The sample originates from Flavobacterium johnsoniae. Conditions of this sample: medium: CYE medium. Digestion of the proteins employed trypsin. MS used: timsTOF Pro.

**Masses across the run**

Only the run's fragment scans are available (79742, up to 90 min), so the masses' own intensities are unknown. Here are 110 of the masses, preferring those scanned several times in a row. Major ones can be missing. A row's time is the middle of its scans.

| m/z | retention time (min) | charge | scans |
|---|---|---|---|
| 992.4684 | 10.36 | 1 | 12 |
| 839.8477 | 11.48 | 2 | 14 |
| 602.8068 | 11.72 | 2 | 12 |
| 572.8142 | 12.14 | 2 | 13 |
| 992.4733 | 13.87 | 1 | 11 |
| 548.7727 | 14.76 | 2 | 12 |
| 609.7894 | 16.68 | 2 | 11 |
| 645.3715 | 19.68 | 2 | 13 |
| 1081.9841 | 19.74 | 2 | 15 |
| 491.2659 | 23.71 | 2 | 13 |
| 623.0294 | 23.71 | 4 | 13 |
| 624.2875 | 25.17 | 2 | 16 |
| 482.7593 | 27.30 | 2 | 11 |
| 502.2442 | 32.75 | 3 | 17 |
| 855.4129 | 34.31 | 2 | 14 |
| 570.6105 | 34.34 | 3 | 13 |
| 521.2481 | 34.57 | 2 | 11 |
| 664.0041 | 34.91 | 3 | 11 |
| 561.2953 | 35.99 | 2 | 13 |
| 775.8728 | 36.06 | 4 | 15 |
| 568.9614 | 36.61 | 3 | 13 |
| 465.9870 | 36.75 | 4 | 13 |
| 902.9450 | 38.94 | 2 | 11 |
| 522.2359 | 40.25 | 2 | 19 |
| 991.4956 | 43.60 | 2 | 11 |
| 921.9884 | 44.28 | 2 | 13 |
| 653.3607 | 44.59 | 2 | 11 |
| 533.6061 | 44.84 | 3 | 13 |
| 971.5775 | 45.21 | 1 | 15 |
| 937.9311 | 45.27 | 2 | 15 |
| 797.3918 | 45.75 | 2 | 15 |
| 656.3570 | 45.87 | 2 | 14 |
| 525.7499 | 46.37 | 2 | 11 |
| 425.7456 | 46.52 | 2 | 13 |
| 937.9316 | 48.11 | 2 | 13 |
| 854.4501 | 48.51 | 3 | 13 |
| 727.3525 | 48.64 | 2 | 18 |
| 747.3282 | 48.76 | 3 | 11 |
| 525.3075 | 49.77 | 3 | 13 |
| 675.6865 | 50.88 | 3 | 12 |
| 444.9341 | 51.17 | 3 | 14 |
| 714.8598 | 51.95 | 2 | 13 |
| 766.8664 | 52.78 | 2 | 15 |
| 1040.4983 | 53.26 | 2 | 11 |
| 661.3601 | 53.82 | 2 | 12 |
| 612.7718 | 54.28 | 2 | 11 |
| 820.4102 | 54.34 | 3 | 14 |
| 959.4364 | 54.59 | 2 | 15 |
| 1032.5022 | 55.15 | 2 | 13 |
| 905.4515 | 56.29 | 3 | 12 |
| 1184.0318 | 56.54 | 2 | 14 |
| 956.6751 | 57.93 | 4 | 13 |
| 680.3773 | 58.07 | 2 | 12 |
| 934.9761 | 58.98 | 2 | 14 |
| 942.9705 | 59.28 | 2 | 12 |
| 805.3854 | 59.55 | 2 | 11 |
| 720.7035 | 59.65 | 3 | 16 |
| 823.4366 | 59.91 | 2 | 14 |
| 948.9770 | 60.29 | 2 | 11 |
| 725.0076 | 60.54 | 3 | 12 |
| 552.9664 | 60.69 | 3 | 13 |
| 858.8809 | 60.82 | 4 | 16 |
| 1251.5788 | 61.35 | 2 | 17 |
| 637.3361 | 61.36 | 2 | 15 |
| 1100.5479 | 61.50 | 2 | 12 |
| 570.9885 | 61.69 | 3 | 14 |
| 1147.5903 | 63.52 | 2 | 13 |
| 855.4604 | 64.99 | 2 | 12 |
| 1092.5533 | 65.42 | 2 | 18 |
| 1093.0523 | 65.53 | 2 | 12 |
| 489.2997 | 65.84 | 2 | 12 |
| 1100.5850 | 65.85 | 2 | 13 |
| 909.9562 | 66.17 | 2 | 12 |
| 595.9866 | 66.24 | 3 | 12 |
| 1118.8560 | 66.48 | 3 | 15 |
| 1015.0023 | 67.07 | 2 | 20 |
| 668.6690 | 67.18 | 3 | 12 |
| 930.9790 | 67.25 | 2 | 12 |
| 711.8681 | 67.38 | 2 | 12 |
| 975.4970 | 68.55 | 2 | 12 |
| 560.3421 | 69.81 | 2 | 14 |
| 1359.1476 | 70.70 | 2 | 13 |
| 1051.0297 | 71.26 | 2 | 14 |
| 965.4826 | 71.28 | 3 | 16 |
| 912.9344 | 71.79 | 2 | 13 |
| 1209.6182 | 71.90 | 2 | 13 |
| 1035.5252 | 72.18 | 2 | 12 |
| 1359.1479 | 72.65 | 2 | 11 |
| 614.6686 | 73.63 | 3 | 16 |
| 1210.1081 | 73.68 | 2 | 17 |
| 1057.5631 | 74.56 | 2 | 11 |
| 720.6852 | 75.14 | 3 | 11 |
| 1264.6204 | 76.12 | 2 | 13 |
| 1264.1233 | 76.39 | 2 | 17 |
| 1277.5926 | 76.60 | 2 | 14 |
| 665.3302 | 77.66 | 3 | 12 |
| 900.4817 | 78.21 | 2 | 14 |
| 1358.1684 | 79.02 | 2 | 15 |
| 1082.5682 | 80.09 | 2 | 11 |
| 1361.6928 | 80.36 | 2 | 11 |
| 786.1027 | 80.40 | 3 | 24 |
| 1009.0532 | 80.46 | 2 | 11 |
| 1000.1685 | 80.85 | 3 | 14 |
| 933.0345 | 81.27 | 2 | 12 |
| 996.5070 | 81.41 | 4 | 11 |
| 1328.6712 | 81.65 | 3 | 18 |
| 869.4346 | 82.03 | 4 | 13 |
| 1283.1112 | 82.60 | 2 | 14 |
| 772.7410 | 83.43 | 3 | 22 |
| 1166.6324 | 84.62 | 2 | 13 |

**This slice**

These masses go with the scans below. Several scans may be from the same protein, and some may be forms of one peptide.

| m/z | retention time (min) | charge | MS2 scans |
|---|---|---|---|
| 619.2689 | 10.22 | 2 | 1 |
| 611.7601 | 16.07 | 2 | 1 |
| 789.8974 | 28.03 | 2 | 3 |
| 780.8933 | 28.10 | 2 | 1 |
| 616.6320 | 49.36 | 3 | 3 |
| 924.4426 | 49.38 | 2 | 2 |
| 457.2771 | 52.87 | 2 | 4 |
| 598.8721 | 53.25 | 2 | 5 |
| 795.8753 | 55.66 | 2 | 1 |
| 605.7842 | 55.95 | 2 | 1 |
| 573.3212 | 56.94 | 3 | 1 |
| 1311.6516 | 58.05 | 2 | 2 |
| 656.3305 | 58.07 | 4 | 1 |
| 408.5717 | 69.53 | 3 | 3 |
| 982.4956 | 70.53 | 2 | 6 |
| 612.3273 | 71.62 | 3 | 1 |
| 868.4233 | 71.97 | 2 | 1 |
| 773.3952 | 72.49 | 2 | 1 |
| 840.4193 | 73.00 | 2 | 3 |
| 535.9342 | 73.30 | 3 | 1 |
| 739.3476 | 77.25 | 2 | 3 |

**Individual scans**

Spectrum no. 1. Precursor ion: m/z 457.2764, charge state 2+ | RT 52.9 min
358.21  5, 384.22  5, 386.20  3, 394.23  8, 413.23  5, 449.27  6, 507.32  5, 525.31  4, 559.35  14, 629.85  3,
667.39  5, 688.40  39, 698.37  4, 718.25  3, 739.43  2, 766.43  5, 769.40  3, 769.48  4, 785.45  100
Hits: {"KPEGLLTR": "confident"}
From: Small ribosomal subunit protein uS9 (rpsI, A0A1M6R974)
Peaks accounted for:
  384.22 y7-H2O²⁺
  525.31 b5
  559.35 y5
  688.40 y6
  739.43 b7
  785.45 y7

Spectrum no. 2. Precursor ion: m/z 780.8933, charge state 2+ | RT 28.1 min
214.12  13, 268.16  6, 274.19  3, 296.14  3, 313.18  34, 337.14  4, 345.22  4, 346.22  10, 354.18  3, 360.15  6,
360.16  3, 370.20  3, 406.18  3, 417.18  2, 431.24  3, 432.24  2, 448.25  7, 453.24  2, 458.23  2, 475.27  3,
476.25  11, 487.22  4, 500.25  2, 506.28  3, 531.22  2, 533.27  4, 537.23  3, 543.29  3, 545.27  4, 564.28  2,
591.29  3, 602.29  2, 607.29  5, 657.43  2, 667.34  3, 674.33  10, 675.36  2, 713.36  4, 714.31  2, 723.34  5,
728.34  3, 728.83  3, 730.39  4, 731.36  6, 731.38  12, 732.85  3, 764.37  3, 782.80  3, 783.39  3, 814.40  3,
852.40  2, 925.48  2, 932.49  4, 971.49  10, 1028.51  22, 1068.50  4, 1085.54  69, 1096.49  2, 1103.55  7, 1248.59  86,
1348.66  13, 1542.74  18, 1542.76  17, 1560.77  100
Hits: {"VNVYGGGT(-h2o)TGQAEAVR": "possible", "VNVYGGGTT(-h2o)GQAEAVR": "unlikely"}
From: Small ribosomal subunit protein uS9 (rpsI, A0A1M6R974), if the peptide is right
Peaks accounted for (top candidate):
  214.12 b2
  274.19 y2
  313.18 b3
  345.22 y3
  448.25 a4
  458.23 b4-H2O
  476.25 b4
  533.27 b5
  674.33 y14²⁺
  713.36 y7-NH3
  730.39 y7
  731.36 y15²⁺
  814.40 y8-NH3
  971.49 y10
  1028.51 y11
  1068.50 y12-NH3
  1085.54 y12
  1248.59 y13
  1560.77 precursor

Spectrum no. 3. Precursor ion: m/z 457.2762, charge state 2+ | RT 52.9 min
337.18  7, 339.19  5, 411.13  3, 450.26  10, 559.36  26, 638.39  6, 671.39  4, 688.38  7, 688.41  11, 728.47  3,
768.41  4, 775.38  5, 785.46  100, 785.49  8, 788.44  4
The same precursor as scan 1 and at about the same time. Shared peaks include that scan's y5, y6 and y7.
Hits: {"KPEGLLTR": "confident"}
From: Small ribosomal subunit protein uS9 (rpsI, A0A1M6R974)
Peaks accounted for:
  337.18 b3-H2O
  559.36 y5
  638.39 b6
  688.41 y6
  768.41 y7-NH3
  785.46 y7

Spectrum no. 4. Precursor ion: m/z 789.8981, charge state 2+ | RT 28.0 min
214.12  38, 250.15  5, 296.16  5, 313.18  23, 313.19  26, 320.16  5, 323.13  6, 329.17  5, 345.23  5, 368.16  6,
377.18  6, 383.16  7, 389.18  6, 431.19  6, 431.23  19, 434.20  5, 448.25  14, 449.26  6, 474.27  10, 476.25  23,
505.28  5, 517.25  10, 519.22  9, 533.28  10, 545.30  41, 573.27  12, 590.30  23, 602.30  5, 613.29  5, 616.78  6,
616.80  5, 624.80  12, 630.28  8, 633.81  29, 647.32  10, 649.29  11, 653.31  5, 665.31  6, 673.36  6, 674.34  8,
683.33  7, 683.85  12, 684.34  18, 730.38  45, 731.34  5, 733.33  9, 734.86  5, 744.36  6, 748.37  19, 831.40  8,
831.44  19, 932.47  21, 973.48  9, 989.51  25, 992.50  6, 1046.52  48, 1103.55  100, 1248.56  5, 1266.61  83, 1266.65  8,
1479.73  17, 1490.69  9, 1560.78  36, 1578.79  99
Hits: {"VNVYGGGTTGQAEAVR": "confident"}
From: Small ribosomal subunit protein uS9 (rpsI, A0A1M6R974)
Peaks accounted for:
  214.12 b2
  296.16 b3-NH3
  313.19 b3
  320.16 int(VYG)
  345.23 y3
  434.20 int(NVYG)
  474.27 y4
  476.25 b4
  533.28 b5
  545.30 y5
  573.27 b6-NH3
  590.30 b6
  624.80 y13-H2O²⁺
  630.28 b7-NH3
  633.81 y13²⁺
  647.32 b7
  673.36 y6
  674.34 y14-H2O²⁺
  683.33 y14²⁺
  730.38 y7
  731.34 b8-NH3
  748.37 b8
  831.40 b9-H2O
  831.44 y8
  932.47 y9
  989.51 y10
  1046.52 y11
  1103.55 y12
  1266.61 y13
  1479.73 y15
  1578.79 precursor

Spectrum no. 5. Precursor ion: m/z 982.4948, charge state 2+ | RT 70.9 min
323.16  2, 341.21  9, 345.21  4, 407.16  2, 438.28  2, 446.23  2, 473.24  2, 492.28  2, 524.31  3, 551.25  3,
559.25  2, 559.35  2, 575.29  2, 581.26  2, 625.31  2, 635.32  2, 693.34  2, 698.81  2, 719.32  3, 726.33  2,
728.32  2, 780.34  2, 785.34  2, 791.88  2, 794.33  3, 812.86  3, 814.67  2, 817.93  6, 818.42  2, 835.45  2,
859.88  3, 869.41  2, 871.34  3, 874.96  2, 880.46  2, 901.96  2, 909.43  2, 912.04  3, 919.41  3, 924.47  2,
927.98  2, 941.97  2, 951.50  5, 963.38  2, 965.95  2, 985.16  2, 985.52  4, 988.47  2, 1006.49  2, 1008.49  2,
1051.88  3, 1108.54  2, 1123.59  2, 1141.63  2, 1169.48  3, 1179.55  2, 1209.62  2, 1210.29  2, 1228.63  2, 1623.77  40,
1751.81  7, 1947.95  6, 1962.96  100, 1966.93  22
Hits: {"VLQPLSM(ox)TENVNNFDVK": "probable"}
From: Small ribosomal subunit protein uS9 (rpsI, A0A1M6R974)
Peaks accounted for:
  341.21 b3
  438.28 b4
  698.81 y12-NH3²⁺
  719.32 y6-NH3
  818.42 y7-NH3
  1179.55 y10
  1228.63 b11
  1623.77 y14
  1751.81 y15

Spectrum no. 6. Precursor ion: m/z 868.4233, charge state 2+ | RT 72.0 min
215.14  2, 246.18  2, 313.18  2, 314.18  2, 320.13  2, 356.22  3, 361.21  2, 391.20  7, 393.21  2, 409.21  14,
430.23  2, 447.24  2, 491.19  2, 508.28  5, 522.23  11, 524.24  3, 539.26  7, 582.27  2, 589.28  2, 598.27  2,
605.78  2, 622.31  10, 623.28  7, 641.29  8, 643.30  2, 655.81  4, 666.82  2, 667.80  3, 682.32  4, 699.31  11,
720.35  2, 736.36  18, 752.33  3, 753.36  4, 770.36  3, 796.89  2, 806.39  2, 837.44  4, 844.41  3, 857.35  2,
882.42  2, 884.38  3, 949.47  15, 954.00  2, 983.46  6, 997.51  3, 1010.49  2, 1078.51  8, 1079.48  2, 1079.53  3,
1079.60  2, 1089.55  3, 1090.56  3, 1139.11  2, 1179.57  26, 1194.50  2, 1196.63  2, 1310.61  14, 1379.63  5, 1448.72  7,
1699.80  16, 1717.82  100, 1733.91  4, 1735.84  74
Hits: {"QPLSMTENVNNFDVK": "confident"}
From: Small ribosomal subunit protein uS9 (rpsI, A0A1M6R974)
Peaks accounted for:
  246.18 y2
  320.13 int(SMT)
  361.21 y3
  409.21 b4-NH3
  491.19 int(NNFD)
  508.28 y4
  539.26 b5-H2O
  622.31 y5
  641.29 b6-NH3
  655.81 y11²⁺
  699.31 y12²⁺
  736.36 y6
  884.38 b8-NH3
  949.47 y8
  983.46 b9-NH3
  1078.51 y9
  1179.57 y10
  1310.61 y11
  1379.63 y12-H2O

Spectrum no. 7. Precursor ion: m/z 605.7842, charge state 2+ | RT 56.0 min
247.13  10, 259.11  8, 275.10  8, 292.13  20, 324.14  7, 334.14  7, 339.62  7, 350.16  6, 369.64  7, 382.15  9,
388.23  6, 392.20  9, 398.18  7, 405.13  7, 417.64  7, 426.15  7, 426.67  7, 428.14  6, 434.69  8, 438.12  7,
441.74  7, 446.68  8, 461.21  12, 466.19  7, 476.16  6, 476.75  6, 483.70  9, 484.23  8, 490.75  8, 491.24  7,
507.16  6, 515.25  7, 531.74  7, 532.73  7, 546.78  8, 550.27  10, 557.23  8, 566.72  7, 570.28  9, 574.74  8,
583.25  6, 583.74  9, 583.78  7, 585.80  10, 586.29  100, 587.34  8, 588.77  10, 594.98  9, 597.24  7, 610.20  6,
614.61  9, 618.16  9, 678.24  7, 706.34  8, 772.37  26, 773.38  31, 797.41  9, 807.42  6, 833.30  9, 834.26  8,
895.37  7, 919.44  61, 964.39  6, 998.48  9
Hits: {"YQFWPNAER": "probable"}
From: Glucosylceramidase (SAMN05444388_101372, A0A1M5GE51)
Peaks accounted for:
  275.10 b2-NH3
  292.13 b2
  398.18 int(WPN)
  515.25 y8-H2O²⁺
  586.29 y5
  772.37 y6
  919.44 y7

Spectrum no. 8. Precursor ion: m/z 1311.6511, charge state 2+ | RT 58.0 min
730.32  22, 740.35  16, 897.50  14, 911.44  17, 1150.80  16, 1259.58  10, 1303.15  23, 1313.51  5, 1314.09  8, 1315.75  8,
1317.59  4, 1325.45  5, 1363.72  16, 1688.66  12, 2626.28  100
Hits: {"ASIVNAGDGAHEHPTQALLDSYSIR": "possible"}
From: Aspartate carbamoyltransferase catalytic subunit (pyrB, A5FB79), if the peptide is right
Peaks accounted for:
  740.35 y6
  1259.58 b13
  1303.15 precursor-NH3²⁺
  1363.72 y12

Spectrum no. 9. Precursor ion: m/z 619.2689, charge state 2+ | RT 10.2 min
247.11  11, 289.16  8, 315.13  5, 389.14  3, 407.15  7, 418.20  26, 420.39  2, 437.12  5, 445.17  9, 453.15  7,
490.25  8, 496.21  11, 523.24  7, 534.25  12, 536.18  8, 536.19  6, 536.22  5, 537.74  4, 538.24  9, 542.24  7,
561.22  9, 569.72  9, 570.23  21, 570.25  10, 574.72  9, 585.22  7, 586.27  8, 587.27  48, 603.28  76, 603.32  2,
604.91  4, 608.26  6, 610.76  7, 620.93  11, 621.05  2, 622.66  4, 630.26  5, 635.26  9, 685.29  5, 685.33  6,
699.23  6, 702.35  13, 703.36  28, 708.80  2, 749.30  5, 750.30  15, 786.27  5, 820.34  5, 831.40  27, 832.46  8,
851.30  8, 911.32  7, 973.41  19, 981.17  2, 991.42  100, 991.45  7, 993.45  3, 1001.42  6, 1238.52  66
Hits: {"VM(ox)C(cam)EVNAENR": "confident"}
From: Small ribosomal subunit protein uS9 (rpsI, A0A1M6R974)
Peaks accounted for:
  247.11 b2
  289.16 y2
  315.13 int(NAE)
  407.15 b3
  418.20 y3
  437.12 int(M(ox)C(cam)E)
  496.21 y8²⁺
  536.18 b4
  561.22 y9-NH3²⁺
  569.72 y9²⁺
  586.27 y5-NH3
  587.27 precursor-CH4SO²⁺
  603.28 y5
  610.76 precursor-NH3²⁺
  635.26 b5
  685.29 b6-CH4SO
  685.33 y6-NH3
  702.35 y6
  749.30 b6
  820.34 b7
  831.40 y7
  973.41 y8-H2O
  991.42 y8

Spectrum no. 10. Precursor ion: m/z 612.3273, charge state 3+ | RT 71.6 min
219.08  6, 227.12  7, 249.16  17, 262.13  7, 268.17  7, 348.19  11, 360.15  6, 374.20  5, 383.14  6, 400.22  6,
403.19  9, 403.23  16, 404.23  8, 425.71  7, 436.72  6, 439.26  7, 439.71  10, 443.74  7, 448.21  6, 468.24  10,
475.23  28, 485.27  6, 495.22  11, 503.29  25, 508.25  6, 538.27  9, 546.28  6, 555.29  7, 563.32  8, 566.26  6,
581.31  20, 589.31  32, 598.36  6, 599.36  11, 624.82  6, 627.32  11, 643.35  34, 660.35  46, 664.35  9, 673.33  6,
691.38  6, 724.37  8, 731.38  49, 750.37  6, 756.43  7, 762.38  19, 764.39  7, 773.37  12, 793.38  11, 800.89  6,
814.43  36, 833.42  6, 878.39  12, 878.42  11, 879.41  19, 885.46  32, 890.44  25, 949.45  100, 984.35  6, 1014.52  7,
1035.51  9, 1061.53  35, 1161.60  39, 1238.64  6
Hits: {"VALSNIYALQMQGAEVK": "probable"}
From: Aspartate carbamoyltransferase catalytic subunit (pyrB, A5FB79)
Peaks accounted for:
  436.72 y8-H2O²⁺
  468.24 b5-NH3
  485.27 b5
  503.29 y5
  598.36 b6
  724.37 y13-NH3²⁺
  762.38 y7
  890.44 y8
Probable second peptide in the scan: YLAM(ox)AAWLDR [z=2] - y3 403.23, b5 566.26, y4 589.31, y5 660.35, y6 731.38, y7 878.42, y8 949.45

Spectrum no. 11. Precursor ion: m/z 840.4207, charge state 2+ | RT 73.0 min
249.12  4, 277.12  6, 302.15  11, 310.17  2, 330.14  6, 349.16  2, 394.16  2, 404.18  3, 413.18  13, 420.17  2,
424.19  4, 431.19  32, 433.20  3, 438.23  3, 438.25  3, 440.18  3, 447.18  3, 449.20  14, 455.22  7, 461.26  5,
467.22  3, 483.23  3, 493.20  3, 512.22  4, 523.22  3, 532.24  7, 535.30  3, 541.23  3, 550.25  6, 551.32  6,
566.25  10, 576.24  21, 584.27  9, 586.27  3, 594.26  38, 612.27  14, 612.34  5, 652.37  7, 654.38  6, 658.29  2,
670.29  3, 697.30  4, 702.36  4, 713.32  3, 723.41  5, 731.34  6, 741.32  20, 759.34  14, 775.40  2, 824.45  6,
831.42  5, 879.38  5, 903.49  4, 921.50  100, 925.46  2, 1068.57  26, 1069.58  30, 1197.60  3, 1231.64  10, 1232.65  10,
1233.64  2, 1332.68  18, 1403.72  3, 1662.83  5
Hits: {"EFATYFPTATLQYK": "confident"}
From: Small ribosomal subunit protein uS9 (rpsI, A0A1M6R974)
Peaks accounted for:
  249.12 a2
  277.12 b2
  310.17 y2
  330.14 b3-H2O
  431.19 b4-H2O
  438.23 y3
  449.20 b4
  461.26 y8²⁺
  483.23 int(FATY)
  551.32 y4
  584.27 a5
  594.26 b5-H2O
  612.27 b5
  612.34 int(PTATLQ)
  652.37 y5
  702.36 y12²⁺
  723.41 y6
  731.34 a6
  741.32 b6-H2O
  759.34 b6
  824.45 y7
  831.42 precursor-H2O²⁺
  903.49 y8-H2O
  921.50 y8
  1068.57 y9
  1069.58 y9+i
  1231.64 y10
  1332.68 y11
  1403.72 y12

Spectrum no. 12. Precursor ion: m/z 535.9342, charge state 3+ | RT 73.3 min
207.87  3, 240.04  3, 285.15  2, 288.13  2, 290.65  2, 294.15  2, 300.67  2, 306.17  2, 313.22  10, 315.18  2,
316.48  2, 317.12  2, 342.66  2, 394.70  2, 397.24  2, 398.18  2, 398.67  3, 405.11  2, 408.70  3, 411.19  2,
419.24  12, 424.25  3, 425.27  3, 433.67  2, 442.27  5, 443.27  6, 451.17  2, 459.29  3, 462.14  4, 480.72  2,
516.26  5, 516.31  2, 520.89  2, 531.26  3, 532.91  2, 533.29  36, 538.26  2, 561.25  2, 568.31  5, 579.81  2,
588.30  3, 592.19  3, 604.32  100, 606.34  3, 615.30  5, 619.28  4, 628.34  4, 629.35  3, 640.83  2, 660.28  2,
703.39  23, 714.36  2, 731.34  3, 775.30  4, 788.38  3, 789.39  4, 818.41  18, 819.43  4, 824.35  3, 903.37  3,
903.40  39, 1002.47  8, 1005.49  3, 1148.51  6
Hits: {"KALEWC(cam)DVANMLR": "confident"}
From: Aspartate carbamoyltransferase catalytic subunit (pyrB, A5FB79)
Peaks accounted for:
  285.15 int(VAN)
  294.15 y5-NH3²⁺
  313.22 b3
  394.70 b6²⁺
  419.24 y3
  424.25 b4-H2O
  442.27 b4
  462.14 int(WC(cam)D)
  480.72 y8-H2O²⁺
  516.26 y4-NH3
  533.29 y4
  604.32 y5
  628.34 b5
  703.39 y6
  788.38 b6
  818.41 y7
  903.40 b7
  1002.47 b8

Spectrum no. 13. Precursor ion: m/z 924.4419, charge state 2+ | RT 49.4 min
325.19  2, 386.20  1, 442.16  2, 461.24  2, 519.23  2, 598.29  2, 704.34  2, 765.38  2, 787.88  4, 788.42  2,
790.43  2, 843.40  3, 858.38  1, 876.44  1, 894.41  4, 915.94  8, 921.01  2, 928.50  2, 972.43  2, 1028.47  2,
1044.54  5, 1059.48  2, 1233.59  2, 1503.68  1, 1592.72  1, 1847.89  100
Hits: {"EKQTEFLNAYYDAQK": "probable"}
From: Glucosylceramidase (SAMN05444388_101372, A0A1M5GE51)
Peaks accounted for:
  386.20 b3
  461.24 y4
  598.29 b5-H2O
  858.38 y7
  876.44 b7
  915.94 precursor-NH3²⁺
  972.43 y8

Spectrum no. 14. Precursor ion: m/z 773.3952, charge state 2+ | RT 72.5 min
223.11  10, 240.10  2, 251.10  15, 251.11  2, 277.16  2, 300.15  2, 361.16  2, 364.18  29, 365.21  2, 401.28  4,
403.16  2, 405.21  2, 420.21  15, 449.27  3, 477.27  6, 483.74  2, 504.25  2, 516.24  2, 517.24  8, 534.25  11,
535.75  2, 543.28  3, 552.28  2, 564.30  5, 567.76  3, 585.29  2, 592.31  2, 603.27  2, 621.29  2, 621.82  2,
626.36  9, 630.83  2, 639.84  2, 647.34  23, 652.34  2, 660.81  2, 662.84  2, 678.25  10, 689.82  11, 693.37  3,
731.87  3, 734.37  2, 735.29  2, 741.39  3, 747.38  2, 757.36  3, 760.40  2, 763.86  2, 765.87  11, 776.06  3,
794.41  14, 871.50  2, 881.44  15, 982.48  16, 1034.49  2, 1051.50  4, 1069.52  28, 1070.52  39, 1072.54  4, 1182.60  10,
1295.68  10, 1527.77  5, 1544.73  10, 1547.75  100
Hits: {"SYLLSTSFLNTDGK": "confident"}
From: Glucosylceramidase (SAMN05444388_101372, A0A1M5GE51)
Peaks accounted for:
  223.11 a2
  251.10 b2
  277.16 int(YL)
  364.18 b3
  420.21 y4
  477.27 b4
  516.24 y5-H2O
  534.25 y5
  564.30 b5
  639.84 y12-NH3²⁺
  647.34 y6
  734.37 b7-H2O
  794.41 y7
  881.44 y8
  982.48 y9
  1051.50 y10-H2O
  1069.52 y10
  1182.60 y11
  1295.68 y12

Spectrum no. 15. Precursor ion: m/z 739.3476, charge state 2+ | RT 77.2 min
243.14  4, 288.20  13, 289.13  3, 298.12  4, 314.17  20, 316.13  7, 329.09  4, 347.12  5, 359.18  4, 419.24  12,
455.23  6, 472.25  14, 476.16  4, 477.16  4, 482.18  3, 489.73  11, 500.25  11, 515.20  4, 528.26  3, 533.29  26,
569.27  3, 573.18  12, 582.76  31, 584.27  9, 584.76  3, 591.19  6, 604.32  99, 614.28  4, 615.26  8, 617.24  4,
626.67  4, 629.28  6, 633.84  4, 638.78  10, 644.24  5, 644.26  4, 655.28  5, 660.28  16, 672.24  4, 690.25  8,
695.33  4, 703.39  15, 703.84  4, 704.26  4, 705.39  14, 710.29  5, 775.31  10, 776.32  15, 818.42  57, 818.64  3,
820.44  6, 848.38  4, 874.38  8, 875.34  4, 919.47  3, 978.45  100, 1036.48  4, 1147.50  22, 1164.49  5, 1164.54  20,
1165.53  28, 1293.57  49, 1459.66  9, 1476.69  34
Against scan 12, the neutral mass is about 128.10 Da lighter. Recurring here: that scan's y3, y4, y5, y6 and y7. Moved by the same mass: that scan's b4 to 314.17 (b3 here), b5 to 500.25 (b4 here), b6 to 660.28 (b5 here), b7 to 775.31 (b6 here), b8 to 874.38 (b7 here).
Hits: {"ALEWC(cam)DVANMLR": "confident"}
From: Aspartate carbamoyltransferase catalytic subunit (pyrB, A5FB79)
Peaks accounted for:
  243.14 int(LE)
  288.20 y2
  314.17 b3
  316.13 int(EW)
  347.12 int(WC(cam))
  419.24 y3
  472.25 a4
  476.16 int(EWC(cam))
  489.73 y8²⁺
  500.25 b4
  533.29 y4
  582.76 y9²⁺
  591.19 int(EWC(cam)D)
  604.32 y5
  638.78 y10-NH3²⁺
  660.28 b5
  703.39 y6
  703.84 y11²⁺
  775.31 b6
  818.42 y7
  874.38 b7
  978.45 y8
  1147.50 y9-NH3
  1164.54 y9
  1293.57 y10

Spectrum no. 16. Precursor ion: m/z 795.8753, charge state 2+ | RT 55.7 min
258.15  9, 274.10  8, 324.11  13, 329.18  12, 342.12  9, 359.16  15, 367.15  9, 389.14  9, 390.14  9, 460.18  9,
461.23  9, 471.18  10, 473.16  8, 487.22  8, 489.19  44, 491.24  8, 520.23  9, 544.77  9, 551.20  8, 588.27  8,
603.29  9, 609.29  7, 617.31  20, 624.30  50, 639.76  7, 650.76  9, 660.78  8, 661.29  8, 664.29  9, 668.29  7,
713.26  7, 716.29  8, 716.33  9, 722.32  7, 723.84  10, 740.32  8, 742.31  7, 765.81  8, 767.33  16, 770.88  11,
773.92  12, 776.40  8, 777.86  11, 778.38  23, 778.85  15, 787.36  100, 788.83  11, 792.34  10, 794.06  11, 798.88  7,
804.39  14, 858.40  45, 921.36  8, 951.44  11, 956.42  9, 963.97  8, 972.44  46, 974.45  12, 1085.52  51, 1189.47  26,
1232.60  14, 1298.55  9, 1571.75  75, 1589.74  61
Compared with scan 13, this peptide measures about 257.13 Da lighter. The peaks in common include that scan's y4, y7 and y8.
Hits: {"QTEFLNAYYDAQK": "confident"}
From: Glucosylceramidase (SAMN05444388_101372, A0A1M5GE51)
Peaks accounted for:
  258.15 y2-NH3
  329.18 y3-NH3
  359.16 b3
  461.23 y4
  489.19 b4-NH3
  624.30 y5
  716.33 b6-NH3
  787.36 y6
  804.39 b7
  858.40 y7
  972.44 y8
  1085.52 y9
  1232.60 y10
  1298.55 b11-H2O

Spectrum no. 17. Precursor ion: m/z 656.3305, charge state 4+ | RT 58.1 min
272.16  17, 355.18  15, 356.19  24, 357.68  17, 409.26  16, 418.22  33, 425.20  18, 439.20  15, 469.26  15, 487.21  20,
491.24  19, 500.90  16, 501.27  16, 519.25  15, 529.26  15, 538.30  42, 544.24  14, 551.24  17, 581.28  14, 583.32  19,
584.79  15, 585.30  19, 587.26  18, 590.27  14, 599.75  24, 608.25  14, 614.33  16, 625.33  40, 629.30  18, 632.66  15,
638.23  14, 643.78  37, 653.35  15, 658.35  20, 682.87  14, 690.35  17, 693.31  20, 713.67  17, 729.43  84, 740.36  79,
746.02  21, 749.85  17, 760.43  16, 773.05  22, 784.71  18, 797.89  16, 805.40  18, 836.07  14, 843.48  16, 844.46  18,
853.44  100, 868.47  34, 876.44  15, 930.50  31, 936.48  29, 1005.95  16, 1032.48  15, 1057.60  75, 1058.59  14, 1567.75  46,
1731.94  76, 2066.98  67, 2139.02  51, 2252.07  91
Hits: {"ASIVNAGDGAHEHPTQALLDSYSIR": "probable"}
From: Aspartate carbamoyltransferase catalytic subunit (pyrB, A5FB79)
Peaks accounted for:
  272.16 b3
  418.22 y7-H2O²⁺
  529.26 b16³⁺
  538.30 y4
  583.32 y10²⁺
  625.33 y5
  740.36 y6
  853.44 y7
  876.44 b18-H2O²⁺
  1567.75 b16-H2O
  2066.98 y19
  2252.07 y21

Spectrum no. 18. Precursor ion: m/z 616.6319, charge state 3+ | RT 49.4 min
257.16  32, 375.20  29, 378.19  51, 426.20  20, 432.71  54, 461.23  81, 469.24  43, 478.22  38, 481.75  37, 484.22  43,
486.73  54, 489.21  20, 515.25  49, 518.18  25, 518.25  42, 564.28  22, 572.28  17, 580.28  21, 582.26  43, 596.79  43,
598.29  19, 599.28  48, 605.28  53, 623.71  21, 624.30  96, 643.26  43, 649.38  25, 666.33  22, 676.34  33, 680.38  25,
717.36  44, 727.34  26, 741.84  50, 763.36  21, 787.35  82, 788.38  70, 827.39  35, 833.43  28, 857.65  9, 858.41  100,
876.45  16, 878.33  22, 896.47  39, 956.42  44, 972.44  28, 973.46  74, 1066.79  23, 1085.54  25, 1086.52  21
Same neutral mass as scan 13, in a different charge state and at about the same time. Recurring here: scan 13's b7, y4 and y8.
Hits: {"EKQTEFLNAYYDAQK": "probable"}
From: Glucosylceramidase (SAMN05444388_101372, A0A1M5GE51)
Peaks accounted for:
  257.16 y2-H2O
  375.20 int(FLN)
  461.23 y4
  469.24 b4-H2O
  486.73 y8²⁺
  598.29 b5-H2O
  624.30 y5
  763.36 b6
  787.35 y6
  858.41 y7
  876.45 b7
  972.44 y8
  973.46 b8-NH3
  1085.54 y9

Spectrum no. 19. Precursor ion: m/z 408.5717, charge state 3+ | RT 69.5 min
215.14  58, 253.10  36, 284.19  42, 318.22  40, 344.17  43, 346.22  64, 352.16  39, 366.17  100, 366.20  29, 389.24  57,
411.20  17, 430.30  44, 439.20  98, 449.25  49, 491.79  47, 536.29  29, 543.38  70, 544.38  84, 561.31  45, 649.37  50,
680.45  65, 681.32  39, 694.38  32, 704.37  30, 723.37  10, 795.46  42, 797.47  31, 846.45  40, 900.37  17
Hits: {"ELSVDHLLGIK": "probable"}
From: Aspartate carbamoyltransferase catalytic subunit (pyrB, A5FB79)
Peaks accounted for:
  215.14 a2
  284.19 int(LLG)
  352.16 int(VDH)
  389.24 y7-H2O²⁺
  430.30 y4
  543.38 y5
  680.45 y6
  681.32 b6
  795.46 y7

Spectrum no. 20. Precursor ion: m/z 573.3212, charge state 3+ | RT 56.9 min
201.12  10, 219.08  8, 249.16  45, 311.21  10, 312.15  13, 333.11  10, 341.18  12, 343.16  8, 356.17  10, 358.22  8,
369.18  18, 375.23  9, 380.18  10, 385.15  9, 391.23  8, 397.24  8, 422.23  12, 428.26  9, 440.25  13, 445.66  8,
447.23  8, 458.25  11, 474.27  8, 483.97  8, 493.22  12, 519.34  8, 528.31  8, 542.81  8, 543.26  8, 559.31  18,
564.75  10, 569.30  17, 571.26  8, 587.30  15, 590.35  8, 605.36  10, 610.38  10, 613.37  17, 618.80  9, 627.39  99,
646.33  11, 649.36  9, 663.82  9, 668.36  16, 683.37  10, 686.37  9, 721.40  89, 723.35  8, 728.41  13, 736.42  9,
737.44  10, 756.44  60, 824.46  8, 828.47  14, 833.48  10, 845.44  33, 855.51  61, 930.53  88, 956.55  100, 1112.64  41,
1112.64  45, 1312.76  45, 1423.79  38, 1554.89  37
Hits: {"YIESLGVTVEPNLRK": "confident"}
From: Aspartate carbamoyltransferase catalytic subunit (pyrB, A5FB79)
Peaks accounted for:
  201.12 int(SL)
  249.16 a2
  428.26 y7²⁺
  528.31 y9²⁺
  610.38 y5-NH3
  613.37 y11²⁺
  627.39 y5
  721.40 y13²⁺
  756.44 y6
  845.44 b8-H2O
  855.51 y7
  956.55 y8
  1112.64 y10
  1312.76 y12
  1423.79 y13-H2O
  1554.89 y14

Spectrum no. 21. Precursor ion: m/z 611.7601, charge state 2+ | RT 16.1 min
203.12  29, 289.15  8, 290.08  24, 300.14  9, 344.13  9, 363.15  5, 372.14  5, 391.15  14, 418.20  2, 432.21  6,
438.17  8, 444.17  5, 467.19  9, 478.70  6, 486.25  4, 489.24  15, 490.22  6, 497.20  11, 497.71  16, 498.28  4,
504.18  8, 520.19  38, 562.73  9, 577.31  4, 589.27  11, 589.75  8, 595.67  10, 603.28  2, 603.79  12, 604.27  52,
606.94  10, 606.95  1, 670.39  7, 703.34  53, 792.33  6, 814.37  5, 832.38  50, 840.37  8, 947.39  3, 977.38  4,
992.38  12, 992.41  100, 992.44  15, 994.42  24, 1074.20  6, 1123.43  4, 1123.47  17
Hits: {"VMC(cam)EVN(deam)AENR": "confident"}
From: Small ribosomal subunit protein uS9 (rpsI, A0A1M6R974)
Peaks accounted for:
  203.12 a2
  290.08 int(C(cam)E)
  363.15 a3
  391.15 b3
  418.20 y3
  489.24 y4
  520.19 b4
  604.27 y5
  703.34 y6
  814.37 y7-H2O
  832.38 y7
  992.41 y8
  1123.47 y9

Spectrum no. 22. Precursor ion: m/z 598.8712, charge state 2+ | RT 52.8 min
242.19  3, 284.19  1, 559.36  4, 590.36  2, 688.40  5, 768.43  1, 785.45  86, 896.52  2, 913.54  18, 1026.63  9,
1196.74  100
Relative to scan 1, the neutral mass is about 283.19 Da heavier. Recurring here: scan 1's y5, y6 and y7.
Hits: {"GILKPEGLLTR": "confident"}
From: Small ribosomal subunit protein uS9 (rpsI, A0A1M6R974)
Peaks accounted for:
  242.19 int(LK)
  284.19 b3
  559.36 y5
  590.36 precursor-NH3²⁺
  688.40 y6
  768.43 y7-NH3
  785.45 y7
  896.52 y8-NH3
  913.54 y8
  1026.63 y9
  1196.74 precursor

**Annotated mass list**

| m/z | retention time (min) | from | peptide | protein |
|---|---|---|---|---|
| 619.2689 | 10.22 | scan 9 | VM(ox)C(cam)EVNAENR | rpsI |
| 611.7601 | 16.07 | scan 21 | VMC(cam)EVN(deam)AENR | rpsI |
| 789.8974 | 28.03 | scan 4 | VNVYGGGTTGQAEAVR | rpsI |
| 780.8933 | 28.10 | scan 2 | VNVYGGGT(-h2o)TGQAEAVR (uncertain) | rpsI, if the peptide is right |
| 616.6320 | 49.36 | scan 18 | EKQTEFLNAYYDAQK | Glucosylceramidase (A0A1M5GE51) |
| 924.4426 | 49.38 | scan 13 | EKQTEFLNAYYDAQK | Glucosylceramidase (A0A1M5GE51) |
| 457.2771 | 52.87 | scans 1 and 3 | KPEGLLTR | rpsI |
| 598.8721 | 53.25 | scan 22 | GILKPEGLLTR | rpsI |
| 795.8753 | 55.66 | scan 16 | QTEFLNAYYDAQK | Glucosylceramidase (A0A1M5GE51) |
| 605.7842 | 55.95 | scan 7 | YQFWPNAER | Glucosylceramidase (A0A1M5GE51) |
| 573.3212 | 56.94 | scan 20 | YIESLGVTVEPNLRK | pyrB |
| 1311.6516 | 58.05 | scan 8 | ASIVNAGDGAHEHPTQALLDSYSIR (uncertain) | pyrB, if the peptide is right |
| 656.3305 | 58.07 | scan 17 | ASIVNAGDGAHEHPTQALLDSYSIR | pyrB |
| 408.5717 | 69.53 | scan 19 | ELSVDHLLGIK | pyrB |
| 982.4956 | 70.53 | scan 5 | VLQPLSM(ox)TENVNNFDVK | rpsI |
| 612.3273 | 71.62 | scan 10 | VALSNIYALQMQGAEVK | pyrB |
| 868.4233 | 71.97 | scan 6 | QPLSMTENVNNFDVK | rpsI |
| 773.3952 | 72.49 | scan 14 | SYLLSTSFLNTDGK | Glucosylceramidase (A0A1M5GE51) |
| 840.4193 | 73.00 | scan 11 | EFATYFPTATLQYK | rpsI |
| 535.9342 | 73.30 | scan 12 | KALEWC(cam)DVANMLR | pyrB |
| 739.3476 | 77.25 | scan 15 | ALEWC(cam)DVANMLR | pyrB |

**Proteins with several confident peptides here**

- Scans 1, 3, 4, 5, 6, 9, 11, 21 and 22: 7 peptides of Small ribosomal subunit protein uS9 (rpsI, A0A1M6R974). These scans cover residues 32-78 and 84-104 of its 128 residues. Scan 2 may belong here too.
- Scans 7, 13, 14, 16 and 18: 4 peptides of Glucosylceramidase (SAMN05444388_101372, A0A1M5GE51). These scans cover residues 104-118, 349-357 and 436-449 of its 487 residues.
- Scans 10, 12, 15, 17, 19 and 20: 6 peptides of Aspartate carbamoyltransferase catalytic subunit (pyrB, A5FB79). These scans cover residues 3-13, 125-149, 171-187 and 198-224 of its 308 residues. Scan 8 may belong here too.